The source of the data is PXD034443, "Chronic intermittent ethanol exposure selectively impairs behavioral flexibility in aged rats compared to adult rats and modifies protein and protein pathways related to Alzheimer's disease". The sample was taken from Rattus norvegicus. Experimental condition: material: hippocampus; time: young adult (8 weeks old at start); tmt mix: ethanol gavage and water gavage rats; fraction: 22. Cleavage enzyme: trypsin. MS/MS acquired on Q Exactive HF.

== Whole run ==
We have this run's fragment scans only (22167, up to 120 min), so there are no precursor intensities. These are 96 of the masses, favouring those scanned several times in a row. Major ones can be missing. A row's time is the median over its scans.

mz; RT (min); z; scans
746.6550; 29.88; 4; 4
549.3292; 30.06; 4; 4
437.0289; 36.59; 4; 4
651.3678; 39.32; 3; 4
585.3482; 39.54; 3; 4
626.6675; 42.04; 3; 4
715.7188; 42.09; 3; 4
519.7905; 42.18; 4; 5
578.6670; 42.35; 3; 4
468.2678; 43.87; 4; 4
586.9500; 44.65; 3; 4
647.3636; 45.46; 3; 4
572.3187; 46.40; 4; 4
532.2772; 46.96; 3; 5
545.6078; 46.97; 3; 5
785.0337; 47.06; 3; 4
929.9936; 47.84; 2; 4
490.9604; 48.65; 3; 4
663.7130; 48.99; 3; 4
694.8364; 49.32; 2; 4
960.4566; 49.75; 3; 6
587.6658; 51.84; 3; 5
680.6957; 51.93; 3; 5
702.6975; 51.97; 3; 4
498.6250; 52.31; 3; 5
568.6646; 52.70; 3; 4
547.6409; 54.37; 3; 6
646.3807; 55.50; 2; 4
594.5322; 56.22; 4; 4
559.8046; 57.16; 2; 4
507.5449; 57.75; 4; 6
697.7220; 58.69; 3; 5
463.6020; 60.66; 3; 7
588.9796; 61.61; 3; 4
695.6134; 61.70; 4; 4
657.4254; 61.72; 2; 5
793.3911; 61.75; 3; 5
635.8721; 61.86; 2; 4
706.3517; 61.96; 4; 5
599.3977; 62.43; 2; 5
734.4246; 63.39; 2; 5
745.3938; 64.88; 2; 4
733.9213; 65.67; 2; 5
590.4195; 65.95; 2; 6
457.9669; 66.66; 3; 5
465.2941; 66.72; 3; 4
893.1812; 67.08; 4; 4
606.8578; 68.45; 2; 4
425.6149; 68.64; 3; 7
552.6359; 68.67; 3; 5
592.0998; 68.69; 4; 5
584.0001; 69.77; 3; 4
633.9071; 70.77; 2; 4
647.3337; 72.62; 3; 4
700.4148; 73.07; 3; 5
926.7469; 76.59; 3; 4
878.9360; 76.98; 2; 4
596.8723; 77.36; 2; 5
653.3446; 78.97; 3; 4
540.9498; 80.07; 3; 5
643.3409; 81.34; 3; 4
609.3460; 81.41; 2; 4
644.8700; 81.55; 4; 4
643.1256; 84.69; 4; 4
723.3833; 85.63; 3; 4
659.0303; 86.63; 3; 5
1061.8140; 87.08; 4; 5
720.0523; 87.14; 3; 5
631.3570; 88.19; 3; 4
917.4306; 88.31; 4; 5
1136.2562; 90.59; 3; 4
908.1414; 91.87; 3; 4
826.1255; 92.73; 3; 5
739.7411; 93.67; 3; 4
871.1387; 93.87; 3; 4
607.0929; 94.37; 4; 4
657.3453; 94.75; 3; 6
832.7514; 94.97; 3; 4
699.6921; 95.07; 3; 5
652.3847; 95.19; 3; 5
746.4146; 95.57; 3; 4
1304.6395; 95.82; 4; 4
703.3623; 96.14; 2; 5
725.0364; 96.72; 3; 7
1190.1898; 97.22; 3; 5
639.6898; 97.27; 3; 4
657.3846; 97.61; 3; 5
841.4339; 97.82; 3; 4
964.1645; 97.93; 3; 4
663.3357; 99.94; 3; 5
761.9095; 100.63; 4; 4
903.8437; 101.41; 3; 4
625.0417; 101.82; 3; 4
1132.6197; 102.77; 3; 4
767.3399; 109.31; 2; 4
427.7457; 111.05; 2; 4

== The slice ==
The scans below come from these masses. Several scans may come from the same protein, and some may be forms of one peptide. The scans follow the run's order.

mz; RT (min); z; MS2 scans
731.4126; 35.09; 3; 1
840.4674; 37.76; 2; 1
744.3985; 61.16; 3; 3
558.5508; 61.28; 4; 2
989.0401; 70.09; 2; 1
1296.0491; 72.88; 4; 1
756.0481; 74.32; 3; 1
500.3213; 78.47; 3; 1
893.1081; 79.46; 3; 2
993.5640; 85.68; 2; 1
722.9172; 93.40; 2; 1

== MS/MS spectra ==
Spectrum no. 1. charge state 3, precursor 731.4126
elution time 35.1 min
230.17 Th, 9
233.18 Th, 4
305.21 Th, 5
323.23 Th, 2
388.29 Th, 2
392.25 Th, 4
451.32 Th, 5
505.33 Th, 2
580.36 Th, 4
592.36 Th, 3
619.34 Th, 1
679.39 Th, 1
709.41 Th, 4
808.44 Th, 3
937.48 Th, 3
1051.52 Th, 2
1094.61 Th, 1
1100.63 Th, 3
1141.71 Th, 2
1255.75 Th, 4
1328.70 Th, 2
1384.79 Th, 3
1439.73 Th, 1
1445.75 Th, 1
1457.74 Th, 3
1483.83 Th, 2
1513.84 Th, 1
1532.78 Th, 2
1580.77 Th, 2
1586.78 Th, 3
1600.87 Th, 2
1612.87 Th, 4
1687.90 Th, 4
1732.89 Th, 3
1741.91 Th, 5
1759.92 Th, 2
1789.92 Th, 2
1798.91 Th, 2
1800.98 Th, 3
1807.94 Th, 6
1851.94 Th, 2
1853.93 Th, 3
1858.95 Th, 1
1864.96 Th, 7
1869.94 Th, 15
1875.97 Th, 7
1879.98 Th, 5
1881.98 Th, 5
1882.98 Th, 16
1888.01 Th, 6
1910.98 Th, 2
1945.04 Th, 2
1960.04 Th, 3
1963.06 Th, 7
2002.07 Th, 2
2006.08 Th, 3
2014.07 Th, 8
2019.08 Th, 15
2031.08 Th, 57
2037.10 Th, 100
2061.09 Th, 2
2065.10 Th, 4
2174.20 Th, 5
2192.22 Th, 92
Peptide: [TMTpro]-SLSSEENK[TMTpro]EEK[TMTpro], probable
Source protein: Steroid receptor RNA activator 1 (Sra1, Q6QGW5)
Assigned peaks: [(305.21, "intact tag"), (392.25, "b1+"), (451.32, "y1+"), (505.33, "b2+"), (580.36, "y2+"), (592.36, "b3+"), (679.39, "b4+"), (709.41, "y3+"), (808.44, "b5+"), (937.48, "b6+"), (1051.52, "b7+"), (1141.71, "y4+"), (1255.75, "y5+"), (1384.79, "y6+"), (1483.83, "b8+"), (1513.84, "y7+"), (1600.87, "y8+"), (1612.87, "b9+"), (1687.90, "y9+"), (1741.91, "b10+"), (1800.98, "y10+"), (2192.22, "precursor+")]

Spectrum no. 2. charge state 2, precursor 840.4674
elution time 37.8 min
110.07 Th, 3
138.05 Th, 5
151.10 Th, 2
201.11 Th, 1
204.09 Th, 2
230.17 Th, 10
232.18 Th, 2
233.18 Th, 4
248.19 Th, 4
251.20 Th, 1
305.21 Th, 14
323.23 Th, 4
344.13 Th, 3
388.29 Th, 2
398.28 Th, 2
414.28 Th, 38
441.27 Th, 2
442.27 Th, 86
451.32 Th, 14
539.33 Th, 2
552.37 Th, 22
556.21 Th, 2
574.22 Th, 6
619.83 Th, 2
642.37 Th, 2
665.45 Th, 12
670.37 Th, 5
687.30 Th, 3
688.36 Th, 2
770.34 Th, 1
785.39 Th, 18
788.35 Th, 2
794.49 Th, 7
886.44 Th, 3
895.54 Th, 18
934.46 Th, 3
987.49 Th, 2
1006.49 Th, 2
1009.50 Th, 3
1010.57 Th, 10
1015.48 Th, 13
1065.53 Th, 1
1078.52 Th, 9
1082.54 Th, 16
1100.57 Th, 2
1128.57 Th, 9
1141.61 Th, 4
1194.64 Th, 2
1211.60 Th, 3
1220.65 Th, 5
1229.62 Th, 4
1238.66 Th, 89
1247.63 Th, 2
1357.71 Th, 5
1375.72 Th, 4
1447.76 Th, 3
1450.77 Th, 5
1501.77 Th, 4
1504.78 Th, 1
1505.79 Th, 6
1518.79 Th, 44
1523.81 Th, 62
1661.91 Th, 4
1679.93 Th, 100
Peptide: [TMTpro]-HPMDTEITK[TMTpro], secure
Source protein: AP-2 complex subunit alpha-2 (Ap2a2, P18484)
Assigned peaks: [(110.07, "imm(H)"), (305.21, "intact tag"), (344.13, "int PMD"), (414.28, "a1+"), (442.27, "b1+"), (451.32, "y1+"), (539.33, "b2+"), (552.37, "y2+"), (574.22, "int PMDTE"), (619.83, "y8++"), (642.37, "a3+"), (665.45, "y3+"), (670.37, "b3+"), (687.30, "int PMDTEI"), (785.39, "b4+"), (794.49, "y4+"), (886.44, "b5+"), (895.54, "y5+"), (987.49, "a6+"), (1010.57, "y6+"), (1015.48, "b6+"), (1100.57, "a7+"), (1128.57, "b7+"), (1141.61, "y7+"), (1211.60, "b8-H2O+"), (1220.65, "y8-H2O+"), (1229.62, "b8+"), (1238.66, "y8+"), (1679.93, "precursor+")]

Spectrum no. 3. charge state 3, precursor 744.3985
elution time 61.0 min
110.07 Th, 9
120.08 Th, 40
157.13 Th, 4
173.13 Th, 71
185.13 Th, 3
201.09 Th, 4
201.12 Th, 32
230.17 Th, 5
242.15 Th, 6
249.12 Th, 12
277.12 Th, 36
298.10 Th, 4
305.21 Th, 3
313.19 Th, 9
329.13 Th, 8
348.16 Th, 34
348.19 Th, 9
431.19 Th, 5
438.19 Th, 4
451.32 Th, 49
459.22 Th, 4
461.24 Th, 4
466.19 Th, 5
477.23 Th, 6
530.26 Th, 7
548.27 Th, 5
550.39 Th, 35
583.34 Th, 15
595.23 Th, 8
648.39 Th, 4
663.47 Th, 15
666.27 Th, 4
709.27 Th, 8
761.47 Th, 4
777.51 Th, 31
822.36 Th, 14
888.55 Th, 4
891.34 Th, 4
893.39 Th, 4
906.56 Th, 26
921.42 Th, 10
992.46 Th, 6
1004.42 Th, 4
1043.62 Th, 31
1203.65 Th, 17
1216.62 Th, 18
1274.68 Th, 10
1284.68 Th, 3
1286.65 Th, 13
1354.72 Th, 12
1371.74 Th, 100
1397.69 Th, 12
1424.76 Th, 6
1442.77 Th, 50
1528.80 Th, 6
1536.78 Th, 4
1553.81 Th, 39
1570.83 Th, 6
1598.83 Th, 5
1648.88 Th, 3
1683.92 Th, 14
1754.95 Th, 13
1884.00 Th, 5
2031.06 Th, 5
Peptide: TVFEALQAPAC[Carbamidomethyl]HENLVK[TMTpro], secure
Source protein: AP-2 complex subunit alpha-2 (Ap2a2, P18484)
Assigned peaks: [(110.07, "imm(H)"), (120.08, "imm(F)"), (157.13, "int AL-CO"), (173.13, "a2+"), (185.13, "int AL"), (201.09, "int EA"), (201.12, "b2+"), (242.15, "int LQ"), (249.12, "int FE-CO"), (277.12, "int FE"), (298.10, "int C[Carbamidomethyl]H"), (305.21, "intact tag"), (313.19, "int ALQ"), (329.13, "int PAC[Carbamidomethyl]"), (348.16, "int FEA"), (348.19, "b3+"), (451.32, "y1+"), (459.22, "b4-H2O+"), (461.24, "int FEAL"), (466.19, "int PAC[Carbamidomethyl]H"), (477.23, "b4+"), (530.26, "b5-H2O+"), (548.27, "b5+"), (550.39, "y2+"), (595.23, "int PAC[Carbamidomethyl]HE"), (663.47, "y3+"), (709.27, "int PAC[Carbamidomethyl]HEN"), (777.51, "y4+"), (888.55, "y5-H2O+"), (906.56, "y5+"), (1043.62, "y6+"), (1203.65, "y7+"), (1274.68, "y8+"), (1354.72, "y9-NH3+"), (1371.74, "y9+"), (1424.76, "y10-H2O+"), (1442.77, "y10+"), (1553.81, "y11-NH3+"), (1570.83, "y11+"), (1683.92, "y12+"), (1754.95, "y13+"), (1884.00, "y14+"), (2031.06, "y15+")]

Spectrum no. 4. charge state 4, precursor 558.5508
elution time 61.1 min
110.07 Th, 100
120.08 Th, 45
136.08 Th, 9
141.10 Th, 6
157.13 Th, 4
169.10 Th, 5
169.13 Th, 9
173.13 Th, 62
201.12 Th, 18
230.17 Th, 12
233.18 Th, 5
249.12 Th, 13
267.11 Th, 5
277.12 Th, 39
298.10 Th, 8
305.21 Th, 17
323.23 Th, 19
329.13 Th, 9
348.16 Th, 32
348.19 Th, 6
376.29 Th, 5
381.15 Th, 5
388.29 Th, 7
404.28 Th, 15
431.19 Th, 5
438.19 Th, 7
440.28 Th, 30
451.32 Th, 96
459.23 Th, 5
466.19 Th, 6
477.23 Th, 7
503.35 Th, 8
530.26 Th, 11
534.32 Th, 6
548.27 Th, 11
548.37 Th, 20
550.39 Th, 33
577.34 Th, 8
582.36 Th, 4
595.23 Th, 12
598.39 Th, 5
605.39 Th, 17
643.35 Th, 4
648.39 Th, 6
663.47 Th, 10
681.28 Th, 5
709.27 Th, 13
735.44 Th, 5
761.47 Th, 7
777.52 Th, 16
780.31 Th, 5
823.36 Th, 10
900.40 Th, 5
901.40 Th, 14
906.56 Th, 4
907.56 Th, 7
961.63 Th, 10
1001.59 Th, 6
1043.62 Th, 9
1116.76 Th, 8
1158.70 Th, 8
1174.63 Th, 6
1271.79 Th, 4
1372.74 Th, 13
Same neutral mass as scan 3, in a different charge state and at about the same time. The peaks in common include scan 3's b4+, b5+, y1+, y2+, y3+, y4+, y5+ and y6+.
Peptide: TVFEALQAPAC[Carbamidomethyl]HENLVK[TMTpro], secure
Source protein: AP-2 complex subunit alpha-2 (Ap2a2, P18484)
Assigned peaks: [(110.07, "imm(H)"), (120.08, "imm(F)"), (141.10, "int AP-CO"), (169.10, "int AP"), (173.13, "a2+"), (201.12, "b2+"), (249.12, "int FE-CO"), (267.11, "int HE"), (277.12, "int FE"), (298.10, "int C[Carbamidomethyl]H"), (305.21, "intact tag"), (329.13, "int PAC[Carbamidomethyl]"), (348.16, "int FEA"), (348.19, "b3+"), (381.15, "int HEN"), (451.32, "y1+"), (459.23, "b4-H2O+"), (466.19, "int PAC[Carbamidomethyl]H"), (477.23, "b4+"), (530.26, "b5-H2O+"), (548.27, "b5+"), (550.39, "y2+"), (595.23, "int PAC[Carbamidomethyl]HE"), (643.35, "b6-H2O+"), (663.47, "y3+"), (709.27, "int PAC[Carbamidomethyl]HEN"), (777.52, "y4+"), (906.56, "y5+"), (1043.62, "y6+")]

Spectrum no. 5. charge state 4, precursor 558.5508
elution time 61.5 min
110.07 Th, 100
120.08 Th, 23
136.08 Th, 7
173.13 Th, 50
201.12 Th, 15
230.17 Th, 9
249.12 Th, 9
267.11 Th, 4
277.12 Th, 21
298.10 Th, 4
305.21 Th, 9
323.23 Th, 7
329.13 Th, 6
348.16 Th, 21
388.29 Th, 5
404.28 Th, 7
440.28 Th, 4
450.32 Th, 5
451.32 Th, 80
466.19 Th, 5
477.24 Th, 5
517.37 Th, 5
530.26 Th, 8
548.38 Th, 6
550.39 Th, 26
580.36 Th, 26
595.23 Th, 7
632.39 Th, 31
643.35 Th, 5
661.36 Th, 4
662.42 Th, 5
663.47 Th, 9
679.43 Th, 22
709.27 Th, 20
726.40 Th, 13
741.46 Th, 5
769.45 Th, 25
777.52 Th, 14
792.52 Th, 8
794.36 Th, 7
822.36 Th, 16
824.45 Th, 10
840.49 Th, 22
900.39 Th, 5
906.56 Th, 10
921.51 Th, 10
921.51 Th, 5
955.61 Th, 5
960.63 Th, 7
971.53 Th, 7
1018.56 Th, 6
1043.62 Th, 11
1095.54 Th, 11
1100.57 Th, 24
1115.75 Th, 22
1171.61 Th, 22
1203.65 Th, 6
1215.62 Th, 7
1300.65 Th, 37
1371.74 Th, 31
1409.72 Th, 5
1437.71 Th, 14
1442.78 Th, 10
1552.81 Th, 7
The same precursor as scan 4 and at about the same time. The peaks in common include that scan's b2+, b4+, y1+, y2+, y3+, y4+, y5+ and y6+.
Peptide: TVFEALQAPAC[Carbamidomethyl]HENLVK[TMTpro], secure
Source protein: AP-2 complex subunit alpha-2 (Ap2a2, P18484)
Assigned peaks: [(110.07, "imm(H)"), (120.08, "imm(F)"), (173.13, "a2+"), (201.12, "b2+"), (249.12, "int FE-CO"), (267.11, "int HE"), (277.12, "int FE"), (298.10, "int C[Carbamidomethyl]H"), (305.21, "intact tag"), (329.13, "int PAC[Carbamidomethyl]"), (348.16, "int FEA"), (451.32, "y1+"), (466.19, "int PAC[Carbamidomethyl]H"), (477.24, "b4+"), (530.26, "b5-H2O+"), (550.39, "y2+"), (595.23, "int PAC[Carbamidomethyl]HE"), (643.35, "b6-H2O+"), (661.36, "b6+"), (663.47, "y3+"), (709.27, "int PAC[Carbamidomethyl]HEN"), (777.52, "y4+"), (906.56, "y5+"), (1043.62, "y6+"), (1203.65, "y7+"), (1371.74, "y9+"), (1442.78, "y10+"), (1552.81, "y11-H2O+")]

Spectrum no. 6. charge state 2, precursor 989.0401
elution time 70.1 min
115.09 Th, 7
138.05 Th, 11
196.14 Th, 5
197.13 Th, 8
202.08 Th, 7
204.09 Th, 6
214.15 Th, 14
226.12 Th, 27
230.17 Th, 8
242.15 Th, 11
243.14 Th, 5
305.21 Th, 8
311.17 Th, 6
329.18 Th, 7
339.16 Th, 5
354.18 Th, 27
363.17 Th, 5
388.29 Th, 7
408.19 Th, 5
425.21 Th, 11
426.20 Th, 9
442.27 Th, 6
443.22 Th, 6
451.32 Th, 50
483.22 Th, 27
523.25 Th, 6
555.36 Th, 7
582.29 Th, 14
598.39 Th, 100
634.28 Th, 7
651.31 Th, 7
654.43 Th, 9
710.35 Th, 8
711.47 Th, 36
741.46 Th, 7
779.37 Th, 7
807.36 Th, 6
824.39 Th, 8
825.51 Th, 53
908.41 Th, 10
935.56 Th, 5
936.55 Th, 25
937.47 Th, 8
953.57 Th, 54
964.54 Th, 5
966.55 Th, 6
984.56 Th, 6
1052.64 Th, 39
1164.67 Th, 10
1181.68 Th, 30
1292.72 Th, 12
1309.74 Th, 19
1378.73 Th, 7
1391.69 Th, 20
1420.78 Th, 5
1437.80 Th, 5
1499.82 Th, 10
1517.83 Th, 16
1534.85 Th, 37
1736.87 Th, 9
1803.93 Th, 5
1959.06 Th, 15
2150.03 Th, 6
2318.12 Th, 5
Peptide: QLSNPQQEVQNIFK[TMTpro], secure
Source protein: AP-2 complex subunit alpha-2 (Ap2a2, P18484)
Assigned peaks: [(202.08, "int SN"), (214.15, "a2+"), (226.12, "int PQ"), (242.15, "b2+"), (305.21, "intact tag"), (311.17, "b3-H2O+"), (329.18, "b3+"), (354.18, "int PQQ"), (425.21, "b4-H2O+"), (426.20, "b4-NH3+"), (443.22, "b4+"), (451.32, "y1+"), (483.22, "int PQQE"), (523.25, "b5-NH3+"), (582.29, "int PQQEV"), (598.39, "y2+"), (651.31, "b6-NH3+"), (710.35, "int PQQEVQ"), (711.47, "y3+"), (779.37, "b7-NH3+"), (825.51, "y4+"), (908.41, "b8-NH3+"), (936.55, "y5-NH3+"), (953.57, "y5+"), (1052.64, "y6+"), (1164.67, "y7-NH3+"), (1181.68, "y7+"), (1292.72, "y8-NH3+"), (1309.74, "y8+"), (1420.78, "y9-NH3+"), (1437.80, "y9+"), (1517.83, "y10-NH3+"), (1534.85, "y10+")]

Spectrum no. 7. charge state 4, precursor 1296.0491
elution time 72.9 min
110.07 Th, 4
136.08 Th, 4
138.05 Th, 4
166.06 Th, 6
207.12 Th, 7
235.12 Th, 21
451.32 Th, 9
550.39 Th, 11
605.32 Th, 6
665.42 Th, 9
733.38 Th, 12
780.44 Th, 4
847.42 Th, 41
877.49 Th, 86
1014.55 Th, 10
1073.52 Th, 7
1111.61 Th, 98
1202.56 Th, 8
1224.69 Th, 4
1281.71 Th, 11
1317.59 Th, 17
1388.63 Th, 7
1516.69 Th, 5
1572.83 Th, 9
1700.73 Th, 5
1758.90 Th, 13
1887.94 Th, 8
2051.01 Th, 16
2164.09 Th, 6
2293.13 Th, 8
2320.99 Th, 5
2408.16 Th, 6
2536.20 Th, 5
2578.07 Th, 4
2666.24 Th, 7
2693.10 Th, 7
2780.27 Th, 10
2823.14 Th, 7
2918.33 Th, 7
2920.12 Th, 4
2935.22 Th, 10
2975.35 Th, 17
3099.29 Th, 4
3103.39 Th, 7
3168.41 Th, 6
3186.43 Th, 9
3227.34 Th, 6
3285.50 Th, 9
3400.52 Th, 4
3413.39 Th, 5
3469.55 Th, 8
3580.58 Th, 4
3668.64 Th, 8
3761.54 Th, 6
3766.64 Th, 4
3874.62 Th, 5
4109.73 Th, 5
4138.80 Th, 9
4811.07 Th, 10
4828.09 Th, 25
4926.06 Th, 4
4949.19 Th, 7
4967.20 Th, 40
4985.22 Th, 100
Peptide: no peptide assigned

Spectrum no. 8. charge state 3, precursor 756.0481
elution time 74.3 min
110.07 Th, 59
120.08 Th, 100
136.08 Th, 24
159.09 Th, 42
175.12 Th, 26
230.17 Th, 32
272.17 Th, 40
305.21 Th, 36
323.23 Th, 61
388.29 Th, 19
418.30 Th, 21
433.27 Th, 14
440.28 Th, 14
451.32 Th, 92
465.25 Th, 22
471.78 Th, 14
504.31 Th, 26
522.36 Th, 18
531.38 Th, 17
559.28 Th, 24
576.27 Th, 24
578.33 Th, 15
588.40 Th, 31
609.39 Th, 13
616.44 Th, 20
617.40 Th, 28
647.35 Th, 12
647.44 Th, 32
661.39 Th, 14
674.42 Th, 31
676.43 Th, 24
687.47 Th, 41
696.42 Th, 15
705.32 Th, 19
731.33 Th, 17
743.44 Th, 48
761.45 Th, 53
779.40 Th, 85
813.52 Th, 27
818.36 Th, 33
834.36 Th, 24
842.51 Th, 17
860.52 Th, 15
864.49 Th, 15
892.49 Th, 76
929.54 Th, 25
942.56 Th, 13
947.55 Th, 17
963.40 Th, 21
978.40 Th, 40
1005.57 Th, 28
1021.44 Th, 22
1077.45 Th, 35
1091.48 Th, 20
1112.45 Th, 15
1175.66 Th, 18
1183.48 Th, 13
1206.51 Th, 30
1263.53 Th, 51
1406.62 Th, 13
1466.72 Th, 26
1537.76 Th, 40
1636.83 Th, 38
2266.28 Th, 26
Peptide: [TMTpro]-AAGLGSVSLDLC[Carbamidomethyl]SGDTGEPR, secure
Source protein: eEF1A lysine and N-terminal methyltransferase (Mettl13, A0A8I5ZV13)
Assigned peaks: [(175.12, "y1+"), (272.17, "y2+"), (305.21, "intact tag"), (504.31, "b3+"), (559.28, "y5+"), (617.40, "b4+"), (674.42, "b5+"), (731.33, "y7+"), (743.44, "b6-H2O+"), (761.45, "b6+"), (818.36, "y8+"), (842.51, "b7-H2O+"), (860.52, "b7+"), (929.54, "b8-H2O+"), (947.55, "b8+"), (978.40, "y9+"), (1091.48, "y10+"), (1175.66, "b10+"), (1206.51, "y11+"), (1406.62, "y13+")]

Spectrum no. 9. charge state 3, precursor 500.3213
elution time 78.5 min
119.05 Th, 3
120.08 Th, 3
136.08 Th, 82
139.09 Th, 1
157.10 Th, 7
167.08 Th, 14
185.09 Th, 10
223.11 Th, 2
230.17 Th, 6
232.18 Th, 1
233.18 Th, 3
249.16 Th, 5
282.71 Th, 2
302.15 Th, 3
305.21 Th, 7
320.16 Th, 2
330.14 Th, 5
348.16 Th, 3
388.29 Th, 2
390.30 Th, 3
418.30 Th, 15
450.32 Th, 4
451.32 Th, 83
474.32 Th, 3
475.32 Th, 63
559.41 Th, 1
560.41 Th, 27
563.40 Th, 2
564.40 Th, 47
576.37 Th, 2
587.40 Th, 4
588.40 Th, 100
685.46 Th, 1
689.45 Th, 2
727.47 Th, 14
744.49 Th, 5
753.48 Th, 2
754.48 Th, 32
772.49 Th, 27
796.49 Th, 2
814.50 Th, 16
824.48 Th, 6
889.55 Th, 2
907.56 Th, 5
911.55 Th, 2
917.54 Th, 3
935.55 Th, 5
Peptide: [TMTpro]-LGLPSYLK[TMTpro], secure
Source protein: Protein-serine O-palmitoleoyltransferase porcupine (Porcn, A0A8I5Y6B0)
Assigned peaks: [(136.08, "imm(Y)"), (157.10, "int PS-CO"), (167.08, "int PS-H2O"), (185.09, "int PS"), (282.71, "y2++"), (305.21, "intact tag"), (330.14, "int PSY-H2O"), (348.16, "int PSY"), (390.30, "a1+"), (418.30, "b1+"), (451.32, "y1+"), (475.32, "b2+"), (560.41, "a3+"), (564.40, "y2+"), (588.40, "b3+"), (685.46, "b4+"), (727.47, "y3+"), (744.49, "a5+"), (754.48, "b5-H2O+"), (772.49, "b5+"), (796.49, "y4-H2O+"), (814.50, "y4+"), (907.56, "a6+"), (911.55, "y5+"), (917.54, "b6-H2O+"), (935.55, "b6+")]

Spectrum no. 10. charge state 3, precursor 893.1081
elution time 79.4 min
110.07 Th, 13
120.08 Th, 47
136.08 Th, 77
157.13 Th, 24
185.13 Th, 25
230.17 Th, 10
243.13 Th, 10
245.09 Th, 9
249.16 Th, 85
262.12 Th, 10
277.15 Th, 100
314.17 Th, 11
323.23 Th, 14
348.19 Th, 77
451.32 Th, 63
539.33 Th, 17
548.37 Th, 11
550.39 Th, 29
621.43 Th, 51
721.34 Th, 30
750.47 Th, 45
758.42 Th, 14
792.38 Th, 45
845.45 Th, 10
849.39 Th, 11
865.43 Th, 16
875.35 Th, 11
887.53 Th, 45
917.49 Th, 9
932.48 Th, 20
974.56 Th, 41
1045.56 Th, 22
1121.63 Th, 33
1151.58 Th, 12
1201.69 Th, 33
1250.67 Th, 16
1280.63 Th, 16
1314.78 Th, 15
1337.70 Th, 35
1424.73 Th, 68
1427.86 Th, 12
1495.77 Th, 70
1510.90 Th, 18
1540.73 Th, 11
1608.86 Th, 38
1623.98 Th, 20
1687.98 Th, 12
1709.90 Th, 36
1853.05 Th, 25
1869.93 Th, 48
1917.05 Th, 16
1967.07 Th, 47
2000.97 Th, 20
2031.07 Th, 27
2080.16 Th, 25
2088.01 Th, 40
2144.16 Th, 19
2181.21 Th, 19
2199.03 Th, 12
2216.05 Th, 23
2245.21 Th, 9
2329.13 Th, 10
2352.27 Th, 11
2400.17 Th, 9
Peptide: YLALESMC[Carbamidomethyl]TLASSEFSHEAVK[TMTpro], secure
Source protein: AP-2 complex subunit alpha-2 (Ap2a2, P18484)
Assigned peaks: [(110.07, "imm(H)"), (120.08, "imm(F)"), (136.08, "imm(Y)"), (157.13, "int LA-CO"), (185.13, "int LA"), (243.13, "int LE"), (249.16, "a2+"), (277.15, "b2+"), (314.17, "int ALE"), (348.19, "b3+"), (451.32, "y1+"), (550.39, "y2+"), (621.43, "y3+"), (750.47, "y4+"), (887.53, "y5+"), (974.56, "y6+"), (1121.63, "y7+"), (1250.67, "y8+"), (1337.70, "y9+"), (1424.73, "y10+"), (1495.77, "y11+"), (1608.86, "y12+"), (1709.90, "y13+"), (1869.93, "y14+"), (2000.97, "y15+"), (2088.01, "y16+"), (2199.03, "y17-H2O+")]

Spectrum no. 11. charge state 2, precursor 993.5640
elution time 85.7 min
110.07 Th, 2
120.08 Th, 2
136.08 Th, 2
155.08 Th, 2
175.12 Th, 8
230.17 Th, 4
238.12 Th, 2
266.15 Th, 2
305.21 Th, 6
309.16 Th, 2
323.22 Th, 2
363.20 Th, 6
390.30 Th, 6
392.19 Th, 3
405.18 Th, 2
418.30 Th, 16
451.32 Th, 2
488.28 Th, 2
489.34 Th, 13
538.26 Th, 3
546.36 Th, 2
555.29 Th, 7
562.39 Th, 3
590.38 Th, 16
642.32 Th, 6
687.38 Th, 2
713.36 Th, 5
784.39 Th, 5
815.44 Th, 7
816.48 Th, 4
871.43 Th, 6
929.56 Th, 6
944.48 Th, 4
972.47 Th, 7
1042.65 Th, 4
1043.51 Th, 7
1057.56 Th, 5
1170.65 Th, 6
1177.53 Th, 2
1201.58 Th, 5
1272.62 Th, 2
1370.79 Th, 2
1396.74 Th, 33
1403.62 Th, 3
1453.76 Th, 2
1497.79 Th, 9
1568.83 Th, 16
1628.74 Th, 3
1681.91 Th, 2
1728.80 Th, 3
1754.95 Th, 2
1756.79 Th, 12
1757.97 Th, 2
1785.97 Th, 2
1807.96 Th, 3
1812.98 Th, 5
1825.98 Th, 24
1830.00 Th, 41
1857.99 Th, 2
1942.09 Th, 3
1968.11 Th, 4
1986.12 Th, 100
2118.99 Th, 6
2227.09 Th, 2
Peptide: [TMTpro]-LATPELLEQAQALER, secure
Source protein: eEF1A lysine and N-terminal methyltransferase (Mettl13, A0A8I5ZV13)
Assigned peaks: [(175.12, "y1+"), (305.21, "intact tag"), (390.30, "a1+"), (418.30, "b1+"), (488.28, "y4+"), (489.34, "b2+"), (562.39, "a3+"), (590.38, "b3+"), (687.38, "y6+"), (815.44, "y7+"), (816.48, "b5+"), (929.56, "b6+"), (944.48, "y8+"), (1042.65, "b7+"), (1057.56, "y9+"), (1170.65, "y10+"), (1370.79, "b10+"), (1396.74, "y12+"), (1497.79, "y13+"), (1568.83, "y14+"), (1986.12, "precursor+")]

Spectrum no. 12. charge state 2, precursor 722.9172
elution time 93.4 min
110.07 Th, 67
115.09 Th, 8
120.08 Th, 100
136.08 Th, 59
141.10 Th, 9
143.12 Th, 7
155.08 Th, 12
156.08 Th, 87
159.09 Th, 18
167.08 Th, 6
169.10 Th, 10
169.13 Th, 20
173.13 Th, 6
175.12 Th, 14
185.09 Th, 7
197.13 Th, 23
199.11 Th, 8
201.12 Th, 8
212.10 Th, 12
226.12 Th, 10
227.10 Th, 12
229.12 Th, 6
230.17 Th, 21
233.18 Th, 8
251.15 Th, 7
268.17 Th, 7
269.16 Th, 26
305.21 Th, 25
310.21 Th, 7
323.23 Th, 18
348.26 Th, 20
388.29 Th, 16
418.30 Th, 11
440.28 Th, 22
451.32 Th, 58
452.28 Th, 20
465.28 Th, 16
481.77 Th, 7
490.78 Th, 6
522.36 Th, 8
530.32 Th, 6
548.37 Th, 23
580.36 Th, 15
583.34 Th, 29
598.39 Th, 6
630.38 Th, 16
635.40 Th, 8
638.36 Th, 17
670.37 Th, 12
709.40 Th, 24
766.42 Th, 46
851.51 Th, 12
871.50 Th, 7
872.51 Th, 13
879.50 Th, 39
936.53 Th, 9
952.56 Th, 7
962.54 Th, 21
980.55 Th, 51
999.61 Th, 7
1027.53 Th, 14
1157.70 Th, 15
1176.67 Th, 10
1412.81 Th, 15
Peptide: [TMTpro]-FWAGLTPVLH, secure
Source protein: F-box/LRR-repeat protein 16 (Fbxl16, Q5MJ12)
Assigned peaks: [(110.07, "imm(H)"), (120.08, "imm(F)"), (156.08, "y1+"), (159.09, "imm(W)"), (169.13, "int PV-CO"), (197.13, "int PV"), (199.11, "int TP"), (251.15, "y2-H2O+"), (269.16, "y2+"), (305.21, "intact tag"), (310.21, "int PVL"), (452.28, "b1+"), (465.28, "y4+"), (638.36, "b2+"), (709.40, "b3+"), (766.42, "b4+"), (851.51, "a5+"), (879.50, "b5+"), (952.56, "a6+"), (962.54, "b6-H2O+"), (980.55, "b6+"), (1176.67, "b8+")]

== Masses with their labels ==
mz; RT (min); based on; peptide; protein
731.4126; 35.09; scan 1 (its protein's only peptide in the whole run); [TMTpro]-SLSSEENK[TMTpro]EEK[TMTpro]; Sra1 (rests on one peptide)
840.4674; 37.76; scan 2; [TMTpro]-HPMDTEITK[TMTpro]; Ap2a2
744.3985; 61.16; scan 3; TVFEALQAPAC[Carbamidomethyl]HENLVK[TMTpro]; Ap2a2
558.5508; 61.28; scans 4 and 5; TVFEALQAPAC[Carbamidomethyl]HENLVK[TMTpro]; Ap2a2
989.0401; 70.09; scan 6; QLSNPQQEVQNIFK[TMTpro]; Ap2a2
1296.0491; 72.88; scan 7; unknown; -
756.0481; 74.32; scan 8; [TMTpro]-AAGLGSVSLDLC[Carbamidomethyl]SGDTGEPR; Mettl13
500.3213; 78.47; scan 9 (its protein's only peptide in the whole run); [TMTpro]-LGLPSYLK[TMTpro]; Porcn (rests on one peptide)
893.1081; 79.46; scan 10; YLALESMC[Carbamidomethyl]TLASSEFSHEAVK[TMTpro]; Ap2a2
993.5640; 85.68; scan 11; [TMTpro]-LATPELLEQAQALER; Mettl13
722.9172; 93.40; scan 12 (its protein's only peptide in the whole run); [TMTpro]-FWAGLTPVLH; Fbxl16 (rests on one peptide)

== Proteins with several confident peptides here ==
- Scans 2, 3, 4, 5, 6 and 10: 4 peptides of AP-2 complex subunit alpha-2 (Ap2a2, P18484). These scans cover residues 346-366, 481-497, 842-855 and 858-866 of its 938 residues.
- Scans 8 and 11: 2 peptides of eEF1A lysine and N-terminal methyltransferase (Mettl13, A0A8I5ZV13). These scans cover residues 263-282 and 666-680 of its 705 residues.